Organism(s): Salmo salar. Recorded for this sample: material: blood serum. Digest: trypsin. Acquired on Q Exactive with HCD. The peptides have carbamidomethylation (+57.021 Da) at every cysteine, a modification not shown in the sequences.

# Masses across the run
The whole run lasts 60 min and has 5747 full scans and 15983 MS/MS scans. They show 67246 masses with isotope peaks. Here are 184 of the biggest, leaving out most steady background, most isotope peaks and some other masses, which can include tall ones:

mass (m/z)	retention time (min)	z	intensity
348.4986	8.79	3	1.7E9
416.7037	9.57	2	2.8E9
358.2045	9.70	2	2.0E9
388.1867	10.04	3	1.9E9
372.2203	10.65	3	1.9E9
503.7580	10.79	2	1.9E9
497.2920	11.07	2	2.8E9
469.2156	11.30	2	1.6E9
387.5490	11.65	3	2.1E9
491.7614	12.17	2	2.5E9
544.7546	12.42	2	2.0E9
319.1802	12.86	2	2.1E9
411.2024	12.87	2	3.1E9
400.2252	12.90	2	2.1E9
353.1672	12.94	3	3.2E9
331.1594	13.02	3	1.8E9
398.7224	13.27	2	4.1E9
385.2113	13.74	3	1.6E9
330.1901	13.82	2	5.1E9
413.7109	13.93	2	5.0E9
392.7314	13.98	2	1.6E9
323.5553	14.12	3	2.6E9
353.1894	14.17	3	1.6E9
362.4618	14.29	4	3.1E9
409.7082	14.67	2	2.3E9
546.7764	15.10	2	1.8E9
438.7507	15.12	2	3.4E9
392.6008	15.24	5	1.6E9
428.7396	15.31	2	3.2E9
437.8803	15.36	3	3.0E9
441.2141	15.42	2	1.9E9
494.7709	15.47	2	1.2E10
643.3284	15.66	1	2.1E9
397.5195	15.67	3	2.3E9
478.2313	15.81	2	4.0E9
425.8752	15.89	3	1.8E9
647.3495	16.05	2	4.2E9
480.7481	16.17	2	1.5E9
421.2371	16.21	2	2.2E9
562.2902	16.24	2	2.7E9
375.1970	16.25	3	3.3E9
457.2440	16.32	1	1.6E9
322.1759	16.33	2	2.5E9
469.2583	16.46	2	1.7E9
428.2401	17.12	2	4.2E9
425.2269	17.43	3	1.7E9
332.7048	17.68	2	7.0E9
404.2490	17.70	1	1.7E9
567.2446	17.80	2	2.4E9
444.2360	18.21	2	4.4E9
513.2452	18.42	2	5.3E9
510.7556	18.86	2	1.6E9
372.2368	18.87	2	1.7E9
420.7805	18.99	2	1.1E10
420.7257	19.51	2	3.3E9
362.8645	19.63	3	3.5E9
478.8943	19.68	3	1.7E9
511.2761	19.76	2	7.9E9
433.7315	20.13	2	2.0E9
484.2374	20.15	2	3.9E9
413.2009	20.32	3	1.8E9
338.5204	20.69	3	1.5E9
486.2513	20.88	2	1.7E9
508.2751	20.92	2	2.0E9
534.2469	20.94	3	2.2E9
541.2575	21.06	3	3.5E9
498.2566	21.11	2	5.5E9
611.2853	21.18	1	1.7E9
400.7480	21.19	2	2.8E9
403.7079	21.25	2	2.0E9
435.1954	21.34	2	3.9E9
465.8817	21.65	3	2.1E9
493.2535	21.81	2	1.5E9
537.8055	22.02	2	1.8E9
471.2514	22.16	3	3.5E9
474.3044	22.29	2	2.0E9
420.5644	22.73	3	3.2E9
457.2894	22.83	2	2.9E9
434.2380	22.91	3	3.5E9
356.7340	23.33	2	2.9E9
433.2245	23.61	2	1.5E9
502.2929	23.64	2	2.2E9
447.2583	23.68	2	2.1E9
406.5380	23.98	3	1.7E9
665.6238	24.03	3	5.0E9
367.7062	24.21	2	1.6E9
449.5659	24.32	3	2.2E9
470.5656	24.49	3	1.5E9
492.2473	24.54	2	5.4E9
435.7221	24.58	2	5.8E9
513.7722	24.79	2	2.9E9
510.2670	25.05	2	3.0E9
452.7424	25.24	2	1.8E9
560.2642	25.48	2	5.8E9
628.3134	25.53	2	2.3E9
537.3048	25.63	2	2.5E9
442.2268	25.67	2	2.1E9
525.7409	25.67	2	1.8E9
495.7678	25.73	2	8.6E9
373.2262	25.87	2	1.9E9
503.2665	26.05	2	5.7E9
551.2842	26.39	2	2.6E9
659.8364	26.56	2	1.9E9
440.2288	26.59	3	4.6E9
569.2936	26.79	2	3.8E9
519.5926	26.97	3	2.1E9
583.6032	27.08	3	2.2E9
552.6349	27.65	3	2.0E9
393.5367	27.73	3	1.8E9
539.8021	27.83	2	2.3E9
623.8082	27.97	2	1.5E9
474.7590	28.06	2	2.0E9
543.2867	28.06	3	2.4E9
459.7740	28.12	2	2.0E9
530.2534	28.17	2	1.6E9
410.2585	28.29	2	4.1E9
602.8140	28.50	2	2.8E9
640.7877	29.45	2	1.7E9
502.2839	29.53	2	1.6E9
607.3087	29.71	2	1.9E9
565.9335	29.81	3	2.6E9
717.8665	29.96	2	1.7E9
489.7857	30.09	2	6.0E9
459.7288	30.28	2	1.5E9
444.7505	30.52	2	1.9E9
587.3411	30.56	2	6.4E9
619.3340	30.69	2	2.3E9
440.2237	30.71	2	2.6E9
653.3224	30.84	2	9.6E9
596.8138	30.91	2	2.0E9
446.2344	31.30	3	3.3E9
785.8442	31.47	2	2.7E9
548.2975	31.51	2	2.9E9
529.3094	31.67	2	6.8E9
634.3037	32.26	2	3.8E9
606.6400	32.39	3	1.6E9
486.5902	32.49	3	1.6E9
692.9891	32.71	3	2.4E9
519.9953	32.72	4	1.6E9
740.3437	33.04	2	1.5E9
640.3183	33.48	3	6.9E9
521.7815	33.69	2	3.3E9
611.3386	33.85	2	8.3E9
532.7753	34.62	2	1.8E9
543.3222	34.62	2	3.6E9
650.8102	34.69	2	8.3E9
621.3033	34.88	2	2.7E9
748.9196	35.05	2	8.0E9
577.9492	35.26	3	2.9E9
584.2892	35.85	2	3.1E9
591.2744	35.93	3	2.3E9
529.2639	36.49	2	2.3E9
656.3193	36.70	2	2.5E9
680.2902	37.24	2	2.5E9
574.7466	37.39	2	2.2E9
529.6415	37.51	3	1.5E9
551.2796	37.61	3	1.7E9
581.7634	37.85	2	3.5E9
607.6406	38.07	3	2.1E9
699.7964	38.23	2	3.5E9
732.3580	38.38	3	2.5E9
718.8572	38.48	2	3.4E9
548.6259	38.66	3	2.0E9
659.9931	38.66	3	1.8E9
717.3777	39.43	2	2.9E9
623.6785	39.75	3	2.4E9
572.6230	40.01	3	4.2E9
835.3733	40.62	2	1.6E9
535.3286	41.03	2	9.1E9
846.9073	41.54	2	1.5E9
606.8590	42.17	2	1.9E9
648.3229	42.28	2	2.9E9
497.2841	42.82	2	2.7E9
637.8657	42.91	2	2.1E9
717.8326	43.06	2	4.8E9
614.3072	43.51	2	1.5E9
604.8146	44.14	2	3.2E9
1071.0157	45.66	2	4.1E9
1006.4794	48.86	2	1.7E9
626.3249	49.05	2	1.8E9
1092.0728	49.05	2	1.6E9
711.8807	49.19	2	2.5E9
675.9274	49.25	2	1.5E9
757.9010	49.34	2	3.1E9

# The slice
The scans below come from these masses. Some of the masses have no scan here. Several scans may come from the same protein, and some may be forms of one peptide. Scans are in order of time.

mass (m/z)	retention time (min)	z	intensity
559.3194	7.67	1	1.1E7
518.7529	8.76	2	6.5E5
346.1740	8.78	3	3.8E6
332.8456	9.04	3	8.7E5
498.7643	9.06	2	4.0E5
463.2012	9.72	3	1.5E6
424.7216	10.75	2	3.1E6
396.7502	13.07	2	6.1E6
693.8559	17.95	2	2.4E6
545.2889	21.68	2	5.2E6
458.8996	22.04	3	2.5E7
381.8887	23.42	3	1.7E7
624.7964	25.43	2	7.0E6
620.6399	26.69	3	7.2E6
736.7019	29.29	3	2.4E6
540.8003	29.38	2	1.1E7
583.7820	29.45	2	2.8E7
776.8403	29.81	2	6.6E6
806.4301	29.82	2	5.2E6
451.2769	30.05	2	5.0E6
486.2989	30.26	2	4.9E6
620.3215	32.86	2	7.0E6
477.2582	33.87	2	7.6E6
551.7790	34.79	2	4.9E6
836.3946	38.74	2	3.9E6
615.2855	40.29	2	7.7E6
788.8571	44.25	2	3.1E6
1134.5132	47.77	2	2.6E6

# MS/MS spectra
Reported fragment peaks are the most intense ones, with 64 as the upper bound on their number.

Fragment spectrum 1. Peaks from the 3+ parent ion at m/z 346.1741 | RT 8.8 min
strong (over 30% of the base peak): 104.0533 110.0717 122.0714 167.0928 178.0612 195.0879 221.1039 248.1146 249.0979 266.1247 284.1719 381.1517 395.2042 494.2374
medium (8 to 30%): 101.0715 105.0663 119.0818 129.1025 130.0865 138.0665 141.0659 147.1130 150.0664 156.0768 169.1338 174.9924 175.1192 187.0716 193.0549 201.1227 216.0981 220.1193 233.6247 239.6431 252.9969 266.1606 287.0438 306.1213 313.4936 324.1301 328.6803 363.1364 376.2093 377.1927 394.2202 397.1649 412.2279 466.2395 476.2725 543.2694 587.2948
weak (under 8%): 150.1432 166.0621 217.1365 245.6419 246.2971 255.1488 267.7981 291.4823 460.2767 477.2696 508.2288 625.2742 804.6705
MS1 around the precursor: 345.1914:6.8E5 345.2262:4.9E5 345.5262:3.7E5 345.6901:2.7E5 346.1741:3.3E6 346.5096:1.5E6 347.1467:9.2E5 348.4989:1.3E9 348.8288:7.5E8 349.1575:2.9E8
Matches:
1. GHADLMQHK - 90%
From: Betaine--homocysteine S-methyltransferase 1 (bhmt, B5DGE7)
Fragment annotation: {"y1": 147.1130, "y2": 284.1719, "y3": 412.2279, "y4": 543.2694, "y5(2+)": 328.6803, "b2": 195.0879, "b3": 266.1247, "b4": 381.1517, "b5": 494.2374, "b6": 625.2742, "y1-H2O": 129.1025, "y1-NH3": 130.0865, "y2-H2O": 266.1606, "y3-H2O": 394.2202, "y3-NH3": 395.2042, "y6-H2O(2+)": 377.1927, "b3-H2O": 248.1146, "b4-H2O": 363.1364, "a2": 167.0928, "a5": 466.2395, "internal AD": 187.0716, "internal HAD": 324.1301, "internal MQH": 397.1649, "imm Q": 101.0715, "imm M": 104.0533, "imm H": 110.0717}

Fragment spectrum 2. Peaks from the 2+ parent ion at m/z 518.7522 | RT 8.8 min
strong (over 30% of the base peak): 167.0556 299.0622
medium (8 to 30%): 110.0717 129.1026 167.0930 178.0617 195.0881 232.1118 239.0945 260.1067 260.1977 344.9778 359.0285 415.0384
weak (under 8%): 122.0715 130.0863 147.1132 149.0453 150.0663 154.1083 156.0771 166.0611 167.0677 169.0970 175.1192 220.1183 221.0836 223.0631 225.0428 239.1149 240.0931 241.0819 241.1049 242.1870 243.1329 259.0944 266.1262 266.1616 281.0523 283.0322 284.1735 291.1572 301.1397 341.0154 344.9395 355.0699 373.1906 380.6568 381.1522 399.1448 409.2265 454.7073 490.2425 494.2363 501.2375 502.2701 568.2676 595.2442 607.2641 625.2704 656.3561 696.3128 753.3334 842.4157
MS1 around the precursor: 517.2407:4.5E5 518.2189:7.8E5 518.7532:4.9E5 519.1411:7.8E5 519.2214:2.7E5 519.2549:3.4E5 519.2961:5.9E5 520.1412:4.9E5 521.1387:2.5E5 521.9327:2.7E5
Same neutral mass as scan 1, at another charge and at about the same time. Recurring here: scan 1's b2, b3, b4, b5, b6, y1 and y2.
Matches:
1. GHADLMQHK - 99%
From: Betaine--homocysteine S-methyltransferase 1 (bhmt, B5DGE7)
Fragment annotation: {"y1": 147.1132, "y2": 284.1735, "y5": 656.3561, "y7": 842.4157, "y8(2+)": 490.2425, "b2": 195.0881, "b3": 266.1262, "b4": 381.1522, "b5": 494.2363, "b6": 625.2704, "b7": 753.3334, "y1-H2O": 129.1026, "y1-NH3": 130.0863, "y2-H2O": 266.1616, "b6-H2O": 607.2641, "a2": 167.0930, "imm H": 110.0717}

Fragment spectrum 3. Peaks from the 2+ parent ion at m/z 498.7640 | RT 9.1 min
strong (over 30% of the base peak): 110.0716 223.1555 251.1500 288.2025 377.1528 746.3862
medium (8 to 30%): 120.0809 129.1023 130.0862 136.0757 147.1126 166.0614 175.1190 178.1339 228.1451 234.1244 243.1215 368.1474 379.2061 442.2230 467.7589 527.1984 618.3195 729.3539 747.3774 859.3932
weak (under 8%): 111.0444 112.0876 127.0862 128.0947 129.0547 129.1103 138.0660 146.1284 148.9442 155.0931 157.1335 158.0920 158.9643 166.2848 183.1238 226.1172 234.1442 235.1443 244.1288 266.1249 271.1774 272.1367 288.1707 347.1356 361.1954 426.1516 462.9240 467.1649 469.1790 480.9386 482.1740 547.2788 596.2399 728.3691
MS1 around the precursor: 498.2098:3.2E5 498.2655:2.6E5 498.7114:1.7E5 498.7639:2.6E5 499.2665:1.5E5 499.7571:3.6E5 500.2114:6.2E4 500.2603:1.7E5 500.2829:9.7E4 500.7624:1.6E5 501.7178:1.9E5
Matches:
1. LHQASGDIR - 99%
From: Cation-independent mannose-6-phosphate receptor isoform X1 (LOC106571395, A0A1S3M9P5)
Fragment annotation: {"y1": 175.1190, "y2": 288.2025, "y5": 547.2788, "y6": 618.3195, "y7": 746.3862, "y8(2+)": 442.2230, "b2": 251.1500, "b3": 379.2061, "y1-NH3": 158.0920, "y2-NH3": 271.1774, "y7-H2O": 728.3691, "y7-NH3": 729.3539, "b3-H2O": 361.1954, "a2": 223.1555, "internal HQ": 266.1249, "imm H": 110.0716, "imm R-NH3": 112.0876}

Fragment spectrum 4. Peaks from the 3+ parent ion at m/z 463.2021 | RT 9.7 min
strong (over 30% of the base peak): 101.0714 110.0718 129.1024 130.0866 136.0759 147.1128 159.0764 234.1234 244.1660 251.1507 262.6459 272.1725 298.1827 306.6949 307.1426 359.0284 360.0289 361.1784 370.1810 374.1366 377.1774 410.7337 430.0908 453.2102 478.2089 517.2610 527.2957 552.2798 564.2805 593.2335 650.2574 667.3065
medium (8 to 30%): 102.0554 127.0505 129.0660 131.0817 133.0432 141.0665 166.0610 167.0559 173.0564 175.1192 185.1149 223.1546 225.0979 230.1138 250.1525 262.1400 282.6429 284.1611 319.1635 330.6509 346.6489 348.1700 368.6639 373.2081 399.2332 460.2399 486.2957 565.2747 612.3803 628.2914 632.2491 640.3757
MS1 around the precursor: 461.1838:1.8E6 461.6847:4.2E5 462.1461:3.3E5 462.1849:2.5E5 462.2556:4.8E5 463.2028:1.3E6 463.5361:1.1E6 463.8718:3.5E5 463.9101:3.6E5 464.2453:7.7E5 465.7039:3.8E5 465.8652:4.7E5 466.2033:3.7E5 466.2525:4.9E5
Matches:
1. LHSDVDAGDGNCK - 99%
From: Cadherin-11 (LOC106561988, A0A1S3KTK4)
Fragment annotation: {"y1": 147.1128, "y2": 307.1426, "y4": 478.2089, "y5": 593.2335, "y6": 650.2574, "b2": 251.1507, "b4": 453.2102, "b5": 552.2798, "b6": 667.3065, "y1-H2O": 129.1024, "y1-NH3": 130.0866, "y6-H2O": 632.2491, "a2": 223.1546, "imm H": 110.0718, "imm C(cam)": 133.0432}

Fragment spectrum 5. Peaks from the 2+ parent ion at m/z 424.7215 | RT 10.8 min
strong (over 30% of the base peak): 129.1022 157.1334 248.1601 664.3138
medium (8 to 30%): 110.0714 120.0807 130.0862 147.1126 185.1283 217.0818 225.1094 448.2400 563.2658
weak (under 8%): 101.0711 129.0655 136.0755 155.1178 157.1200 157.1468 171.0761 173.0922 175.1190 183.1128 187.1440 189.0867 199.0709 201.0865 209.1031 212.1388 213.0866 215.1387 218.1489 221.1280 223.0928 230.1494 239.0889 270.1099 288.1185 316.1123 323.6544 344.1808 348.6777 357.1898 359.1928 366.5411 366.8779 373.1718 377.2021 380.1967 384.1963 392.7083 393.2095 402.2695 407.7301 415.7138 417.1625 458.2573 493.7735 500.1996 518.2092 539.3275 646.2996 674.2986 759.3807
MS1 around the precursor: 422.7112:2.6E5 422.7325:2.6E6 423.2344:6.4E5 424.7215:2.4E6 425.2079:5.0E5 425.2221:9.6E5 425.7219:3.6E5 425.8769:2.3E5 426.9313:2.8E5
Matches:
1. ALTDAETK - 99%
From: Parvalbumin beta 2 (Q91483)
Fragment annotation: {"y1": 147.1126, "y2": 248.1601, "y3": 377.2021, "y4": 448.2400, "y5": 563.2658, "y6": 664.3138, "b2": 185.1283, "y1-H2O": 129.1022, "y1-NH3": 130.0862, "y2-H2O": 230.1494, "y3-H2O": 359.1928, "y6-H2O": 646.2996, "y6-H2O(2+)": 323.6544, "y7-H2O": 759.3807, "y7-H2O(2+)": 380.1967, "a2": 157.1334, "prec-H2O(2+)": 415.7138, "internal AE-CO": 173.0922, "internal LT-CO": 187.1440, "internal TD-CO": 189.0867, "internal TD-H2O": 199.0709, "internal AE": 201.0865, "internal LT": 215.1387, "internal TD": 217.0818, "internal TDA-H2O": 270.1099, "internal TDA": 288.1185, "internal DAE": 316.1123, "internal TDAE": 417.1625}

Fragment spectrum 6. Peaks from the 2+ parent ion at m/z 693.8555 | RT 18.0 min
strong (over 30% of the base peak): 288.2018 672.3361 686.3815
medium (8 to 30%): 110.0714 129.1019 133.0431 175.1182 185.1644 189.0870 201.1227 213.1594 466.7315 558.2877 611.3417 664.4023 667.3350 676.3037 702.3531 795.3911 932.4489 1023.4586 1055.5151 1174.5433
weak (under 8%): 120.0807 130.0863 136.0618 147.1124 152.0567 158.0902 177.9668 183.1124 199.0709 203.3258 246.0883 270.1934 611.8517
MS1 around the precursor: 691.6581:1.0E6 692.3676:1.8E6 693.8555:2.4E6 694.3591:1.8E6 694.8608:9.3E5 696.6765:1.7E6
Matches:
1. LVNQHQTYDLR - 90%
From: Cation-independent mannose-6-phosphate receptor isoform X1 (LOC106571395, A0A1S3M9P5)
Fragment annotation: {"y1": 175.1182, "y2": 288.2018, "y5": 667.3350, "y6": 795.3911, "y7": 932.4489, "y7(2+)": 466.7315, "y9": 1174.5433, "b2": 213.1594, "y1-NH3": 158.0902, "b6-H2O": 702.3531, "a2": 185.1644, "imm H": 110.0714}

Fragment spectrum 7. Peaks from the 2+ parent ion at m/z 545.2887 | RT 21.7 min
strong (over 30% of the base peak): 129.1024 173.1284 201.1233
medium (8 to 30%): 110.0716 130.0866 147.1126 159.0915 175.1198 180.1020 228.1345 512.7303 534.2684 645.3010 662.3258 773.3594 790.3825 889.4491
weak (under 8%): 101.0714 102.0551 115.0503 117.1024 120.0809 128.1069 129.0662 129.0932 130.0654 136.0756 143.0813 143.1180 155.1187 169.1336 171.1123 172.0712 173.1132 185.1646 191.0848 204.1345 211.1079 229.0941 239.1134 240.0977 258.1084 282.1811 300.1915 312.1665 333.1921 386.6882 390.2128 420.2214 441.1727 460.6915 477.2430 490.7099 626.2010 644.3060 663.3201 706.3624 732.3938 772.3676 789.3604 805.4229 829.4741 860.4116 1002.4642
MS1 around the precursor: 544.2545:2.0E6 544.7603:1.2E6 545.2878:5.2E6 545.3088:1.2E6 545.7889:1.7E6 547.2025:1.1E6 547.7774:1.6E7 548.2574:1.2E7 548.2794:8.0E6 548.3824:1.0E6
Matches:
1. SLVQQGGSWK - 99%
From: Cation-independent mannose-6-phosphate receptor isoform X1 (LOC106571395, A0A1S3M9P5)
Fragment annotation: {"y1": 147.1126, "y2": 333.1921, "y3": 420.2214, "y4": 477.2430, "y5": 534.2684, "y6": 662.3258, "y7": 790.3825, "y8": 889.4491, "b2": 201.1233, "b3": 300.1915, "y1-H2O": 129.1024, "y1-NH3": 130.0866, "y6-NH3": 645.3010, "y7-H2O": 772.3676, "y7-NH3": 773.3594, "y7-H2O(2+)": 386.6882, "b3-H2O": 282.1811, "a2": 173.1284, "internal GG": 115.0503, "internal VQ": 228.1345, "imm Q": 101.0714, "imm W": 159.0915}

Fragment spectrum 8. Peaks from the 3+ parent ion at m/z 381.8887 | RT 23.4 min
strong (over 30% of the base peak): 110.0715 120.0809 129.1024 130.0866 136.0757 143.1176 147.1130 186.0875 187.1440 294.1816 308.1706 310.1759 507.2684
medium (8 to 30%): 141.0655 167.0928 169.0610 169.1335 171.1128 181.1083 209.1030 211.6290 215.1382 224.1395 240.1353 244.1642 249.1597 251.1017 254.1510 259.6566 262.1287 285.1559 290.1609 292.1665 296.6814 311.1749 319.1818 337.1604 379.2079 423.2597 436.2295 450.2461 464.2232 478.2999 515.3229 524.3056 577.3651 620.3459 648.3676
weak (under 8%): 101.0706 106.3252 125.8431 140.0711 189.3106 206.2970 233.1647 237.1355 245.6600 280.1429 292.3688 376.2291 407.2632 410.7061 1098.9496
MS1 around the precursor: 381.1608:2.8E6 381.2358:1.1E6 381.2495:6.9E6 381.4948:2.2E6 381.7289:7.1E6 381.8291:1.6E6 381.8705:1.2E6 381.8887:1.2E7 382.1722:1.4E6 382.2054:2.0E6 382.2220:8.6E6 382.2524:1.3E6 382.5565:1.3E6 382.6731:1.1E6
Matches:
1. AVHAAGLTLYK - 99%
From: Fetuin-B (si:ch211-262h13.5, A0A1S3KKB4)
Fragment annotation: {"y1": 147.1130, "y2": 310.1759, "y3": 423.2597, "y4": 524.3056, "b2": 171.1128, "b3": 308.1706, "b4": 379.2079, "b5": 450.2461, "b6": 507.2684, "b7": 620.3459, "y1-H2O": 129.1024, "y1-NH3": 130.0866, "y2-H2O": 292.1665, "b3-H2O": 290.1609, "a2": 143.1176, "internal HA-CO": 181.1083, "internal LT-CO": 187.1440, "internal HA": 209.1030, "internal LT": 215.1382, "internal VH": 237.1355, "internal HAAG": 337.1604, "imm H": 110.0715, "imm Y": 136.0757}

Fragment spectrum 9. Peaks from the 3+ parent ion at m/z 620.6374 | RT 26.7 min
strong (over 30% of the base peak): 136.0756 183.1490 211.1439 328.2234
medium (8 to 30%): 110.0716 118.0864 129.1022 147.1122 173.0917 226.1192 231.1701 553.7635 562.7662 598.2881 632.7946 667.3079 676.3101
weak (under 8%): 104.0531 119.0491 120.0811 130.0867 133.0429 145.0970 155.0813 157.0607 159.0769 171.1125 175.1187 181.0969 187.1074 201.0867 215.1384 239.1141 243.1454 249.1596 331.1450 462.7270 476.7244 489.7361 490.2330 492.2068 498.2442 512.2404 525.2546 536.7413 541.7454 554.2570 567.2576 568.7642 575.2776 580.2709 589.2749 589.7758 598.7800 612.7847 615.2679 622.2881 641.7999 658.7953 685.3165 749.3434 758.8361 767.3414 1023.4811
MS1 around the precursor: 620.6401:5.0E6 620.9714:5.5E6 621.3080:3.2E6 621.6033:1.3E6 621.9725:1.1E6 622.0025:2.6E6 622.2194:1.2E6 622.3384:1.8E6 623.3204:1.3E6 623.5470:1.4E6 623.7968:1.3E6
Matches:
1. NKHNQCGIATASSYPLV - 99%
From: Procathepsin L (LOC106560797, A0A1S3KLI1)
Fragment annotation: {"y1": 118.0864, "y2": 231.1701, "y3": 328.2234, "b2": 243.1454, "b8(2+)": 476.7244, "b9": 1023.4811, "b9(2+)": 512.2404, "b10(2+)": 562.7662, "b11(2+)": 598.2881, "b12(2+)": 641.7999, "b13(2+)": 685.3165, "b2-NH3": 226.1192, "b4-NH3(2+)": 239.1141, "b10-H2O(2+)": 553.7635, "b10-NH3(2+)": 554.2570, "b11-H2O(2+)": 589.2749, "b11-NH3(2+)": 589.7758, "b12-H2O(2+)": 632.7946, "b13-H2O(2+)": 676.3101, "internal AT-CO": 145.0970, "internal AT-H2O": 155.0813, "internal AS": 159.0769, "internal GI": 171.1125, "internal AT": 173.0917, "internal PL-CO": 183.1490, "internal PL": 211.1439, "internal CGI": 331.1450, "imm H": 110.0716, "imm C(cam)": 133.0429, "imm Y": 136.0756}

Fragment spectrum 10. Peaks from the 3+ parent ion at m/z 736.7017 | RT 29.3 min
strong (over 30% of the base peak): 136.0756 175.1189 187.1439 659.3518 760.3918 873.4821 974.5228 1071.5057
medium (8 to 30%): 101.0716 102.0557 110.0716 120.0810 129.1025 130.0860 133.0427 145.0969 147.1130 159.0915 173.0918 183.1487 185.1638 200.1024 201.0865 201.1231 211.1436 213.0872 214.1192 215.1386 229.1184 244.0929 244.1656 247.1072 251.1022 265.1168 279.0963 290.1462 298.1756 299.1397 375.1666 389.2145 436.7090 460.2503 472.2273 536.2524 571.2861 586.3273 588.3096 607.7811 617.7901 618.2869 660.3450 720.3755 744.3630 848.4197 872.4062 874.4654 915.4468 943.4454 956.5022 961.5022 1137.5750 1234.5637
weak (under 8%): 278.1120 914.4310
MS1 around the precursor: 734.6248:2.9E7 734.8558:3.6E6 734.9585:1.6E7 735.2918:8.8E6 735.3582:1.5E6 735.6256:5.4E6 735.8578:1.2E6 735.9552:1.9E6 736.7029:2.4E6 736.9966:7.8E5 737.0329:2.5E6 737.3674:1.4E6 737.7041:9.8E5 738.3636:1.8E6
Matches:
1. TLDREEQAQYTLTAQAVDR - 99%
From: Cadherin-11 (LOC106561988, A0A1S3KTK4)
Fragment annotation: {"y1": 175.1189, "y2": 290.1462, "y3": 389.2145, "y4": 460.2503, "y5": 588.3096, "y6": 659.3518, "y7": 760.3918, "y8": 873.4821, "y9": 974.5228, "y10": 1137.5750, "b2": 215.1386, "b6": 744.3630, "b7": 872.4062, "b7(2+)": 436.7090, "b8": 943.4454, "b8(2+)": 472.2273, "b9": 1071.5057, "b9(2+)": 536.2524, "b10": 1234.5637, "b10(2+)": 617.7901, "y5-NH3": 571.2861, "y9-H2O": 956.5022, "a2": 187.1439, "a8": 915.4468, "internal TA-CO": 145.0969, "internal TA": 173.0918, "internal QA": 200.1024, "internal LD-CO": 201.1231, "internal LD": 229.1184, "internal YT-H2O": 247.1072, "internal YT": 265.1168, "imm Q": 101.0716, "imm E": 102.0557, "imm Y": 136.0756, "b10(2+) isotope": 618.2869}

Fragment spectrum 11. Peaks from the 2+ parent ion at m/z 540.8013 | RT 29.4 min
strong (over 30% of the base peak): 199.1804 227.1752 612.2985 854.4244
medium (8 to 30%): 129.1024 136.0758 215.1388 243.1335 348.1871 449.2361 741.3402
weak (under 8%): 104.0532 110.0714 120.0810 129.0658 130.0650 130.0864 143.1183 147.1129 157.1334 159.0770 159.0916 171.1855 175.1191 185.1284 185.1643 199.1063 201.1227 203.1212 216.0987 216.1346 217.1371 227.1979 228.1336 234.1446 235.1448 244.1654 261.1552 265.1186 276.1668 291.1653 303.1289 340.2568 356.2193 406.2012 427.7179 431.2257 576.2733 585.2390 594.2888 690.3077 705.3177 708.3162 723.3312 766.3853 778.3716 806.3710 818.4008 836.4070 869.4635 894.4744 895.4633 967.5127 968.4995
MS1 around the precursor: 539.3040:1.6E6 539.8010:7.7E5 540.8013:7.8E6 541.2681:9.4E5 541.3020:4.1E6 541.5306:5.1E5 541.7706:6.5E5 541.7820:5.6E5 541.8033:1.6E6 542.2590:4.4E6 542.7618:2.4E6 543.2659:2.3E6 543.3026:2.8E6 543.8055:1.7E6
Matches:
1. LLLEYTGGSK - 99%
From: Cation-independent mannose-6-phosphate receptor isoform X1 (LOC106571395, A0A1S3M9P5)
Fragment annotation: {"y1": 147.1129, "y2": 234.1446, "y3": 291.1653, "y4": 348.1871, "y5": 449.2361, "y6": 612.2985, "y7": 741.3402, "y8": 854.4244, "y8(2+)": 427.7179, "y9": 967.5127, "b2": 227.1752, "b3": 340.2568, "y1-H2O": 129.1024, "y1-NH3": 130.0864, "y2-H2O": 216.1346, "y5-H2O": 431.2257, "y6-H2O": 594.2888, "y7-H2O": 723.3312, "y8-H2O": 836.4070, "a2": 199.1804, "internal TG": 159.0770, "internal LE-CO": 215.1388, "internal TGG": 216.0987, "internal LE": 243.1335, "internal YT": 265.1186, "internal TGGS": 303.1289, "internal LLE": 356.2193, "imm Y": 136.0758}

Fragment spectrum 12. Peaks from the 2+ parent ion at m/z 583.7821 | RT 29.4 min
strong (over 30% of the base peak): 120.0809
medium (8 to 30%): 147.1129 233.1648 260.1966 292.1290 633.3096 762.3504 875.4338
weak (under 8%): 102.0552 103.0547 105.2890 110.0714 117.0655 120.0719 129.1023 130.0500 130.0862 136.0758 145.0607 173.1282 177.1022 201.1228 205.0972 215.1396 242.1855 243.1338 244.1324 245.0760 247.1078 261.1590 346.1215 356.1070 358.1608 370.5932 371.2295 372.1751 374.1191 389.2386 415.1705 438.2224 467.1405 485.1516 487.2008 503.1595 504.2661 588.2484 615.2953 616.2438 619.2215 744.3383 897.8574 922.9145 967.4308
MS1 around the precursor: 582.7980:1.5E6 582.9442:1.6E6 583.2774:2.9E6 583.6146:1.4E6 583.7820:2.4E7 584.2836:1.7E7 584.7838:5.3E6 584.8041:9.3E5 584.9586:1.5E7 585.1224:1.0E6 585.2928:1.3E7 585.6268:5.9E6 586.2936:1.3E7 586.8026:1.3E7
Matches:
1. SGFIEEDELK - 99%
From: Parvalbumin beta 2 (Q91483)
Fragment annotation: {"y1": 147.1129, "y2": 260.1966, "y3": 389.2386, "y4": 504.2661, "y5": 633.3096, "y6": 762.3504, "y7": 875.4338, "y7(2+)": 438.2224, "b2": 145.0607, "b3": 292.1290, "y1-H2O": 129.1023, "y1-NH3": 130.0862, "y2-H2O": 242.1855, "y3-H2O": 371.2295, "y5-H2O": 615.2953, "y6-H2O": 744.3383, "a2": 117.0655, "internal GF-CO": 177.1022, "internal GF": 205.0972, "internal IE-CO": 215.1396, "internal FI-CO": 233.1648, "internal IE": 243.1338, "internal ED": 245.0760, "internal FI": 261.1590, "internal EED-H2O": 356.1070, "internal DEL": 358.1608, "internal IEE": 372.1751, "internal EED": 374.1191, "internal IEED": 487.2008, "internal EEDE": 503.1595, "imm E": 102.0552, "imm F": 120.0809}

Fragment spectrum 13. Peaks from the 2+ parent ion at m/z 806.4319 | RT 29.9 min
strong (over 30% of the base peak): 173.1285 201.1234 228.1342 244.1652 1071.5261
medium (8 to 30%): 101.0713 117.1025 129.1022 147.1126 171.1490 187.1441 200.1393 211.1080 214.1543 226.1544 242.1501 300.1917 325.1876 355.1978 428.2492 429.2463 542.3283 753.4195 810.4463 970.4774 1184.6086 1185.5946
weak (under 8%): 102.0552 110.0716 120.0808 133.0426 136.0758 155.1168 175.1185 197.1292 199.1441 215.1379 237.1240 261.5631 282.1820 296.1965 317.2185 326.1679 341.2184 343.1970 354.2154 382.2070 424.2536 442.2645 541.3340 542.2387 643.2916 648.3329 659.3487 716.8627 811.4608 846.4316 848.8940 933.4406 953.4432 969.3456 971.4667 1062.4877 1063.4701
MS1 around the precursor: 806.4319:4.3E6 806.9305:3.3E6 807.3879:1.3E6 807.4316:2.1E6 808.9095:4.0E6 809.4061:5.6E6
Matches:
1. TVVQLTCGPNIGQPK - 99%
From: Cation-independent mannose-6-phosphate receptor isoform X1 (LOC106571395, A0A1S3M9P5)
Fragment annotation: {"y1": 147.1126, "y2": 244.1652, "y4": 429.2463, "y5": 542.3283, "y7": 753.4195, "y8": 810.4463, "y9": 970.4774, "y10": 1071.5261, "y11": 1184.6086, "b2": 201.1234, "b3": 300.1917, "b4": 428.2492, "b5": 541.3340, "y1-H2O": 129.1022, "y2-H2O": 226.1544, "y3-H2O": 354.2154, "y3-NH3": 355.1978, "y9-NH3": 953.4432, "b3-H2O": 282.1820, "a2": 173.1285, "internal VV-CO": 171.1490, "internal LT-CO": 187.1441, "internal LT-H2O": 197.1292, "internal VV": 199.1441, "internal VQ-CO": 200.1393, "internal QL-CO": 214.1543, "internal LT": 215.1379, "internal VQ": 228.1342, "internal QL": 242.1501, "internal PNI": 325.1876, "internal VQL": 341.2184, "internal QLT": 343.1970, "internal GPNI": 382.2070, "internal VQLT": 442.2645, "imm Q": 101.0713, "imm C(cam)": 133.0426}

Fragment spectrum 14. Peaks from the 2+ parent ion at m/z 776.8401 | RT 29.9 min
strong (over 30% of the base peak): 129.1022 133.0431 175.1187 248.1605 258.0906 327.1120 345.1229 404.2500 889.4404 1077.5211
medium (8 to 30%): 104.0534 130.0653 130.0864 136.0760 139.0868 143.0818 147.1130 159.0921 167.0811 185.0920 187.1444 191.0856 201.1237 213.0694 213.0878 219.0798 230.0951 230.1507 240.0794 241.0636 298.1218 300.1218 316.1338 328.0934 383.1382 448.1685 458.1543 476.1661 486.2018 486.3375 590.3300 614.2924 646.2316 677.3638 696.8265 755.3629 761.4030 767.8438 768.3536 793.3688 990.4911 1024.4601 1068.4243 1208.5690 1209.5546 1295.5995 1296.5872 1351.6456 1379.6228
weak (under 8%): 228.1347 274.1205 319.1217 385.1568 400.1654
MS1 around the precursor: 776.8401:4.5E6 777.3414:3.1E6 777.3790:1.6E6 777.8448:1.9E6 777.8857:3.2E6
Matches:
1. CPSMSTPDSWGVTK - 99%
From: Betaine--homocysteine S-methyltransferase 1 (bhmt, B5DGE7)
Fragment annotation: {"y1": 147.1130, "y2": 248.1605, "y4": 404.2500, "y5": 590.3300, "y6": 677.3638, "y8": 889.4404, "y9": 990.4911, "y10": 1077.5211, "y11": 1208.5690, "y12": 1295.5995, "y13(2+)": 696.8265, "b2": 258.0906, "b3": 345.1229, "b4": 476.1661, "y1-H2O": 129.1022, "y1-NH3": 130.0864, "y2-H2O": 230.1507, "b2-H2O": 240.0794, "b3-H2O": 327.1120, "b4-H2O": 458.1543, "b6-H2O": 646.2316, "a1": 133.0431, "a2": 230.0951, "a4": 448.1685, "prec-H2O(2+)": 767.8438, "internal PS-H2O": 167.0811, "internal PS": 185.0920, "internal SM-CO": 191.0856, "internal VT": 201.1237, "internal PD": 213.0878, "internal SM": 219.0798, "internal SW": 274.1205, "internal PSM-H2O": 298.1218, "internal PDS": 300.1218, "internal PSM": 316.1338, "internal PDSW": 486.2018, "imm M": 104.0534, "imm W": 159.0921}

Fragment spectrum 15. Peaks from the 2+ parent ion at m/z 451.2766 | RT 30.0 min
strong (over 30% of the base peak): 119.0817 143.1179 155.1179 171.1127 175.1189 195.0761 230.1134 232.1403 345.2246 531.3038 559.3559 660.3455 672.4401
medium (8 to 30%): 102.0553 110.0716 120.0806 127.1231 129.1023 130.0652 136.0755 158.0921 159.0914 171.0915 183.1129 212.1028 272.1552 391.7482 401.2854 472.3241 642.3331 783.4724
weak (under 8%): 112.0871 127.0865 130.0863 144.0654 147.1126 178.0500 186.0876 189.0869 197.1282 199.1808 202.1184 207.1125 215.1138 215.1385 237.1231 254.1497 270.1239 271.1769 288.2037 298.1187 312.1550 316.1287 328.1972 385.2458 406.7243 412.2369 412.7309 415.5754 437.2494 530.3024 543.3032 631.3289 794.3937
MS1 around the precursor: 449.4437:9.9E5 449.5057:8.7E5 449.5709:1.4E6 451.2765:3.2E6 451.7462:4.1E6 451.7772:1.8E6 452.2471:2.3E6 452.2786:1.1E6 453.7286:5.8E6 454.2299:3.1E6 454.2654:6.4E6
Matches:
1. TQISALLR - 99%
From: Hyaluronidase (hyal3, A0A1S3LI78)
Fragment annotation: {"y1": 175.1189, "y2": 288.2037, "y3": 401.2854, "y4": 472.3241, "y5": 559.3559, "y6": 672.4401, "b2": 230.1134, "y1-NH3": 158.0921, "y2-NH3": 271.1769, "y7-NH3": 783.4724, "y7-H2O(2+)": 391.7482, "b2-H2O": 212.1028, "a2": 202.1184, "internal ISAL": 385.2458, "imm R-NH3": 112.0871}

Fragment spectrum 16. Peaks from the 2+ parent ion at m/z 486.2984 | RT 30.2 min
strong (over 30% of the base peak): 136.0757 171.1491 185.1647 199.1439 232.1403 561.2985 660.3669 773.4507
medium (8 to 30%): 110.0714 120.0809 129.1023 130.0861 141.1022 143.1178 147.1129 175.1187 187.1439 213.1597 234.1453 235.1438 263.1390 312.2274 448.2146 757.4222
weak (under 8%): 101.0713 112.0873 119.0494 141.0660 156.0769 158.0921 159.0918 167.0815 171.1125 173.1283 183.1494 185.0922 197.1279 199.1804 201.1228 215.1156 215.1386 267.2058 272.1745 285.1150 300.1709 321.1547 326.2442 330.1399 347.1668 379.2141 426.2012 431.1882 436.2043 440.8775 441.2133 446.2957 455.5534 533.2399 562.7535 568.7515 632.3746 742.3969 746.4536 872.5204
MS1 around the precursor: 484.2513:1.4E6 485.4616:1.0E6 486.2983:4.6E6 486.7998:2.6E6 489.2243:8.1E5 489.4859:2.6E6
Matches:
1. VVLVLTDGR - 99%
From: Collagen alpha-1(VI) chain (col6a1, A0ABM3EGZ3)
Fragment annotation: {"y1": 175.1187, "y2": 232.1403, "y3": 347.1668, "y4": 448.2146, "y5": 561.2985, "y6": 660.3669, "y7": 773.4507, "y8": 872.5204, "b2": 199.1439, "b3": 312.2274, "y1-NH3": 158.0921, "y2-NH3": 215.1156, "y3-NH3": 330.1399, "y4-NH3": 431.1882, "a2": 171.1491, "internal VL-CO": 185.1647, "internal LT-CO": 187.1439, "internal LT-H2O": 197.1279, "internal VL": 213.1597, "internal LT": 215.1386, "internal LVL": 326.2442, "imm R-NH3": 112.0873}

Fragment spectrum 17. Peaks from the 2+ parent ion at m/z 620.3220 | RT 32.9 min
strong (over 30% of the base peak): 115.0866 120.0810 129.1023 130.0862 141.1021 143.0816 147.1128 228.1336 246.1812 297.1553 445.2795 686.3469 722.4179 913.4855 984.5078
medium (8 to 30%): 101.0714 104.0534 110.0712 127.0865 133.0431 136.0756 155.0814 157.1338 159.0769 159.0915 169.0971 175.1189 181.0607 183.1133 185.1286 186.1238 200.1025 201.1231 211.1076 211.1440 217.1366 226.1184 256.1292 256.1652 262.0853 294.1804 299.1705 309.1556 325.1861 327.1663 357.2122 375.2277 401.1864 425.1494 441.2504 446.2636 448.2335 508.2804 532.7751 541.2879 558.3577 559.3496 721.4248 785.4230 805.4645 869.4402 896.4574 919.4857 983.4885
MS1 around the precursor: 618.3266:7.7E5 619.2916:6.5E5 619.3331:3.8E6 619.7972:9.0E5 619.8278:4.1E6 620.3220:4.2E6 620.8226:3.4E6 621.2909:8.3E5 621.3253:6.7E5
Matches: no confident match

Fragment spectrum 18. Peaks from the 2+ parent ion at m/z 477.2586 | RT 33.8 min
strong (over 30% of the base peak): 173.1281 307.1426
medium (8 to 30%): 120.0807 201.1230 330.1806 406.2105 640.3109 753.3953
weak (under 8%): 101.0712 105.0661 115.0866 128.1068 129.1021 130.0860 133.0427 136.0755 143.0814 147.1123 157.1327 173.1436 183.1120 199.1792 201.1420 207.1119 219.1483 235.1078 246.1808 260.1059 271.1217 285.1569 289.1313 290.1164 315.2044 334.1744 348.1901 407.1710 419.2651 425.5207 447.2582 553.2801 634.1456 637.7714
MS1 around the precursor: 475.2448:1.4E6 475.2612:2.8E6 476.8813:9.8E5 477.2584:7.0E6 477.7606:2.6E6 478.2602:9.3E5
Matches:
1. SIISFVCK - 99%
From: Cation-independent mannose-6-phosphate receptor isoform X1 (LOC106571395, A0A1S3M9P5)
Fragment annotation: {"y1": 147.1123, "y2": 307.1426, "y3": 406.2105, "y4": 553.2801, "y5": 640.3109, "y6": 753.3953, "b2": 201.1230, "y1-H2O": 129.1021, "y1-NH3": 130.0860, "y2-H2O": 289.1313, "y2-NH3": 290.1164, "b2-H2O": 183.1120, "a2": 173.1281, "internal SF-CO": 207.1119, "internal SF": 235.1078, "internal VC": 260.1059, "internal ISF-H2O": 330.1806, "internal SFV": 334.1744, "internal ISF": 348.1901, "internal FVC": 407.1710, "internal ISFV": 447.2582, "imm F": 120.0807, "imm C(cam)": 133.0427}

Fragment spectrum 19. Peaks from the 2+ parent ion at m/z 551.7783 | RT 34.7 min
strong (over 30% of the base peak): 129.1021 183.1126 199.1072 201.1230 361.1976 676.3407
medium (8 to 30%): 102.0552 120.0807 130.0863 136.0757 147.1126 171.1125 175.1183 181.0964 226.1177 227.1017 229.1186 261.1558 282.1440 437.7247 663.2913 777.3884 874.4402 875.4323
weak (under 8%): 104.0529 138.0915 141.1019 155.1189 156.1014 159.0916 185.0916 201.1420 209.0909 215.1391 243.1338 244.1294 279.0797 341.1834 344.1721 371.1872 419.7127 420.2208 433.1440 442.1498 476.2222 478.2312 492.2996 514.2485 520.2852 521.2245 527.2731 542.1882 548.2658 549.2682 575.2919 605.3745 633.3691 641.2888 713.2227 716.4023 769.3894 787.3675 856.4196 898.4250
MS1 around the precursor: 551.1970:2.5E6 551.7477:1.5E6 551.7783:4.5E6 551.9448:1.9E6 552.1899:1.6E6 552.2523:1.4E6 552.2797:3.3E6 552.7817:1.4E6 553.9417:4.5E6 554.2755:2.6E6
Matches:
1. DLPTTVDWR - 99%
From: Procathepsin L (LOC106560797, A0A1S3KLI1)
Fragment annotation: {"y1": 175.1183, "y2": 361.1976, "y3": 476.2222, "y4": 575.2919, "y5": 676.3407, "y6": 777.3884, "y7": 874.4402, "y7(2+)": 437.7247, "b2": 229.1186, "y2-NH3": 344.1721, "a2": 201.1230, "internal PT-CO": 171.1125, "internal PT-H2O": 181.0964, "internal PT": 199.1072, "internal PTTVD": 514.2485, "imm W": 159.0916}

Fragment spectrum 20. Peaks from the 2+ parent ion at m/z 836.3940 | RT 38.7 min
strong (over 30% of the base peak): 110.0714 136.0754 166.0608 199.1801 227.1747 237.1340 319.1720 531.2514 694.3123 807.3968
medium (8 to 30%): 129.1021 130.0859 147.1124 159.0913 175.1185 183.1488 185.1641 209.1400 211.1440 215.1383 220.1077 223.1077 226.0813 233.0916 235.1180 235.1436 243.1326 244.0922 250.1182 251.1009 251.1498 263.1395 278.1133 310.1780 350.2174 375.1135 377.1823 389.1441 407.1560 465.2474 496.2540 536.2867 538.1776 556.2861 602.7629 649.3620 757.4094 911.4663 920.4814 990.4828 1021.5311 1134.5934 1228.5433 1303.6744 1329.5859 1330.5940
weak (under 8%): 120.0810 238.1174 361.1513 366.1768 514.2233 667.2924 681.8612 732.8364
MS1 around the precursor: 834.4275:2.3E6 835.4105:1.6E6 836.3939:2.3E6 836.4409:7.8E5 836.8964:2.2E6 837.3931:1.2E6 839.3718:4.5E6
Matches:
1. YSDGDLTLIYPDGSR - 99%
From: Cation-independent mannose-6-phosphate receptor isoform X1 (LOC106571395, A0A1S3M9P5)
Fragment annotation: {"y1": 175.1185, "y3": 319.1720, "y5": 531.2514, "y6": 694.3123, "y7": 807.3968, "y8": 920.4814, "y9": 1021.5311, "b2": 251.1009, "b5": 538.1776, "y5-NH3": 514.2233, "b2-H2O": 233.0916, "a2": 223.1077, "internal SDGD": 375.1135, "imm Y": 136.0754}

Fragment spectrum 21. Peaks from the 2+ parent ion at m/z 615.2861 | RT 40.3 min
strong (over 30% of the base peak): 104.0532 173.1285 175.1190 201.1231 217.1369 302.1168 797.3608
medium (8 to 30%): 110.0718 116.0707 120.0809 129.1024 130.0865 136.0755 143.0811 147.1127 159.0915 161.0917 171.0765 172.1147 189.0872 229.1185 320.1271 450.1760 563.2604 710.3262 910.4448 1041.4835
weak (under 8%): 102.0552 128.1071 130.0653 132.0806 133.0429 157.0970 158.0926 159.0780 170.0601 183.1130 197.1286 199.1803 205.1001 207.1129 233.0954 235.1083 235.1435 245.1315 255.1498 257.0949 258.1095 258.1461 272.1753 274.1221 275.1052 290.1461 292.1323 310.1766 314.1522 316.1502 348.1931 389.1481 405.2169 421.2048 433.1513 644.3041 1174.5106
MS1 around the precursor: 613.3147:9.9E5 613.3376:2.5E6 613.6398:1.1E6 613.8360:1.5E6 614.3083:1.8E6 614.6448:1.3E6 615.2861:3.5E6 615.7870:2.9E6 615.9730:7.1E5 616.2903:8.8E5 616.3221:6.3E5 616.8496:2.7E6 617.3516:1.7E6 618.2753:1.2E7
Matches:
1. STMISFLCDR - 99%
From: Cation-independent mannose-6-phosphate receptor isoform X1 (LOC106571395, A0A1S3M9P5)
Fragment annotation: {"y1": 175.1190, "y2": 290.1461, "y3": 450.1760, "y4": 563.2604, "y5": 710.3262, "y6": 797.3608, "y7": 910.4448, "y8": 1041.4835, "b2": 189.0872, "b3": 320.1271, "y1-NH3": 158.0926, "y3-NH3": 433.1513, "b2-H2O": 171.0765, "b3-H2O": 302.1168, "a2": 161.0917, "a3": 292.1323, "internal IS-CO": 173.1285, "internal IS-H2O": 183.1130, "internal IS": 201.1231, "internal TM-CO": 205.1001, "internal SF-CO": 207.1129, "internal MI-CO": 217.1369, "internal TM": 233.0954, "internal SF": 235.1083, "internal MI": 245.1315, "internal LC": 274.1221, "internal ISF": 348.1931, "internal LCD": 389.1481, "imm M": 104.0532, "imm F": 120.0809, "imm C(cam)": 133.0429}

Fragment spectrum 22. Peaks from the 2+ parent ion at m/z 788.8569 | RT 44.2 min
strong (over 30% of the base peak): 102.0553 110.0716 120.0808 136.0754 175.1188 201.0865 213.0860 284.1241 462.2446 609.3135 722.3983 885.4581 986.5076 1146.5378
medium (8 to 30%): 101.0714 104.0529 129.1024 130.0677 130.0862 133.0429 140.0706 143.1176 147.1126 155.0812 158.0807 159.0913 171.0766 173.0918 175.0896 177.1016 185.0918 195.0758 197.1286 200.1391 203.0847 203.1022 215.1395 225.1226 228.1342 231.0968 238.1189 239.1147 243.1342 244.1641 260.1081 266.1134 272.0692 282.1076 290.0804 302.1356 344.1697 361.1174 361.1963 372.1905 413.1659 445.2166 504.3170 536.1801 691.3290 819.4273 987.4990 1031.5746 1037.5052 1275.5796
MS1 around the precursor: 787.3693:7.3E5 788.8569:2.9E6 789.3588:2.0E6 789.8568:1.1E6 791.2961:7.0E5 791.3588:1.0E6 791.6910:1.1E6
Matches:
1. ETAECTYLFTWR - 99%
From: Cation-independent mannose-6-phosphate receptor isoform X1 (LOC106571395, A0A1S3M9P5)
Fragment annotation: {"y1": 175.1188, "y2": 361.1963, "y3": 462.2446, "y4": 609.3135, "y5": 722.3983, "y6": 885.4581, "y7": 986.5076, "y8": 1146.5378, "y9": 1275.5796, "b2": 231.0968, "b3": 302.1356, "y2-NH3": 344.1697, "y3-NH3": 445.2166, "b2-H2O": 213.0860, "b3-H2O": 284.1241, "b4-H2O": 413.1659, "a1": 102.0553, "a2": 203.1022, "internal TA-H2O": 155.0812, "internal TA": 173.0918, "internal AE": 201.0865, "internal EC-H2O": 272.0692, "internal EC": 290.0804, "internal AEC": 361.1174, "imm F": 120.0808, "imm C(cam)": 133.0429, "imm Y": 136.0754, "imm W": 159.0913}

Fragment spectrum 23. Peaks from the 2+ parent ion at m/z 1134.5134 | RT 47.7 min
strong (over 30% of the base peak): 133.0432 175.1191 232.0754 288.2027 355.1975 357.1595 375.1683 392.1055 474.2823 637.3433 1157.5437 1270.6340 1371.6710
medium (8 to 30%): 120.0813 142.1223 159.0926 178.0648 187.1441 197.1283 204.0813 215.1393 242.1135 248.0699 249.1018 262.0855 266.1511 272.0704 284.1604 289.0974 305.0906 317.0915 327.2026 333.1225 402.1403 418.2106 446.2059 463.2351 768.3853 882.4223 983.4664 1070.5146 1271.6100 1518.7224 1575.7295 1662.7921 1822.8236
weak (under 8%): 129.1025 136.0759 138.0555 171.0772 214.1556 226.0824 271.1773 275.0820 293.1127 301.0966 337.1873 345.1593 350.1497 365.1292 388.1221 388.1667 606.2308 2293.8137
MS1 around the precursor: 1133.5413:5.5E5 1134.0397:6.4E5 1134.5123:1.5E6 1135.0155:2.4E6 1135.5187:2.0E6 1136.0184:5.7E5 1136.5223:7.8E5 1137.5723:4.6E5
Matches: no peptide assigned

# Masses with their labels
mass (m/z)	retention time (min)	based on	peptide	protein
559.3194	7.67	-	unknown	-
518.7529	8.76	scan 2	GHADLMQHK	bhmt
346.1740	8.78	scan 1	GHADLMQHK	bhmt
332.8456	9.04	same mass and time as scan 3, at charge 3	LHQASGDIR	Cation-independent mannose-6-phosphate receptor isoform X1 (A0A1S3M9P5)
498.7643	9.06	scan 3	LHQASGDIR	Cation-independent mannose-6-phosphate receptor isoform X1 (A0A1S3M9P5)
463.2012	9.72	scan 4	LHSDVDAGDGNCK	Cadherin-11 (A0A1S3KTK4)
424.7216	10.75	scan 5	ALTDAETK	Parvalbumin beta 2 (Q91483)
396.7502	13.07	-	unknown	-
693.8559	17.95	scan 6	LVNQHQTYDLR	Cation-independent mannose-6-phosphate receptor isoform X1 (A0A1S3M9P5)
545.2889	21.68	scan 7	SLVQQGGSWK	Cation-independent mannose-6-phosphate receptor isoform X1 (A0A1S3M9P5)
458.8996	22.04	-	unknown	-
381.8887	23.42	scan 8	AVHAAGLTLYK	si:ch211-262h13.5
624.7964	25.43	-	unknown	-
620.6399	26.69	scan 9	NKHNQCGIATASSYPLV	Procathepsin L (A0A1S3KLI1)
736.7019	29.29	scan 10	TLDREEQAQYTLTAQAVDR	Cadherin-11 (A0A1S3KTK4)
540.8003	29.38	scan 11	LLLEYTGGSK	Cation-independent mannose-6-phosphate receptor isoform X1 (A0A1S3M9P5)
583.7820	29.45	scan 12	SGFIEEDELK	Parvalbumin beta 2 (Q91483)
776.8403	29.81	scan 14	CPSMSTPDSWGVTK	bhmt
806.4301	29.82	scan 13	TVVQLTCGPNIGQPK	Cation-independent mannose-6-phosphate receptor isoform X1 (A0A1S3M9P5)
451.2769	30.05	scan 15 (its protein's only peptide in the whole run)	TQISALLR	hyal3 (rests on one peptide)
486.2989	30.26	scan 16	VVLVLTDGR	col6a1
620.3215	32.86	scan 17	unknown	-
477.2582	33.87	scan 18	SIISFVCK	Cation-independent mannose-6-phosphate receptor isoform X1 (A0A1S3M9P5)
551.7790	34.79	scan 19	DLPTTVDWR	Procathepsin L (A0A1S3KLI1)
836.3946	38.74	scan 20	YSDGDLTLIYPDGSR	Cation-independent mannose-6-phosphate receptor isoform X1 (A0A1S3M9P5)
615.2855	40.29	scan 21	STMISFLCDR	Cation-independent mannose-6-phosphate receptor isoform X1 (A0A1S3M9P5)
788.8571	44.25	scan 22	ETAECTYLFTWR	Cation-independent mannose-6-phosphate receptor isoform X1 (A0A1S3M9P5)
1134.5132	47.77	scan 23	unknown	-

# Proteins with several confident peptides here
- Scans 1, 2 and 14: 2 peptides of Betaine--homocysteine S-methyltransferase 1 (bhmt, B5DGE7). These scans cover residues 359-381 of its 400 residues.
- Scans 3, 6, 7, 11, 13, 18, 20, 21 and 22: 9 peptides of Cation-independent mannose-6-phosphate receptor isoform X1 (LOC106571395, A0A1S3M9P5). These scans cover residues 404-418, 731-740, 869-878, 1345-1356, 1410-1419, 1616-1623, 2003-2013, 2098-2112 and 2165-2173 of its 2509 residues.
- Scans 4 and 10: 2 peptides of Cadherin-11 (LOC106561988, A0A1S3KTK4). These scans cover residues 81-93 and 119-137 of its 796 residues.
- Scans 5 and 12: 2 peptides of Parvalbumin beta 2 (Q91483). These scans cover residues 55-64 and 76-83 of its 108 residues.
- Scans 9 and 19: 2 peptides of Procathepsin L (LOC106560797, A0A1S3KLI1). These scans cover residues 117-125 and 321-337 of its 337 residues.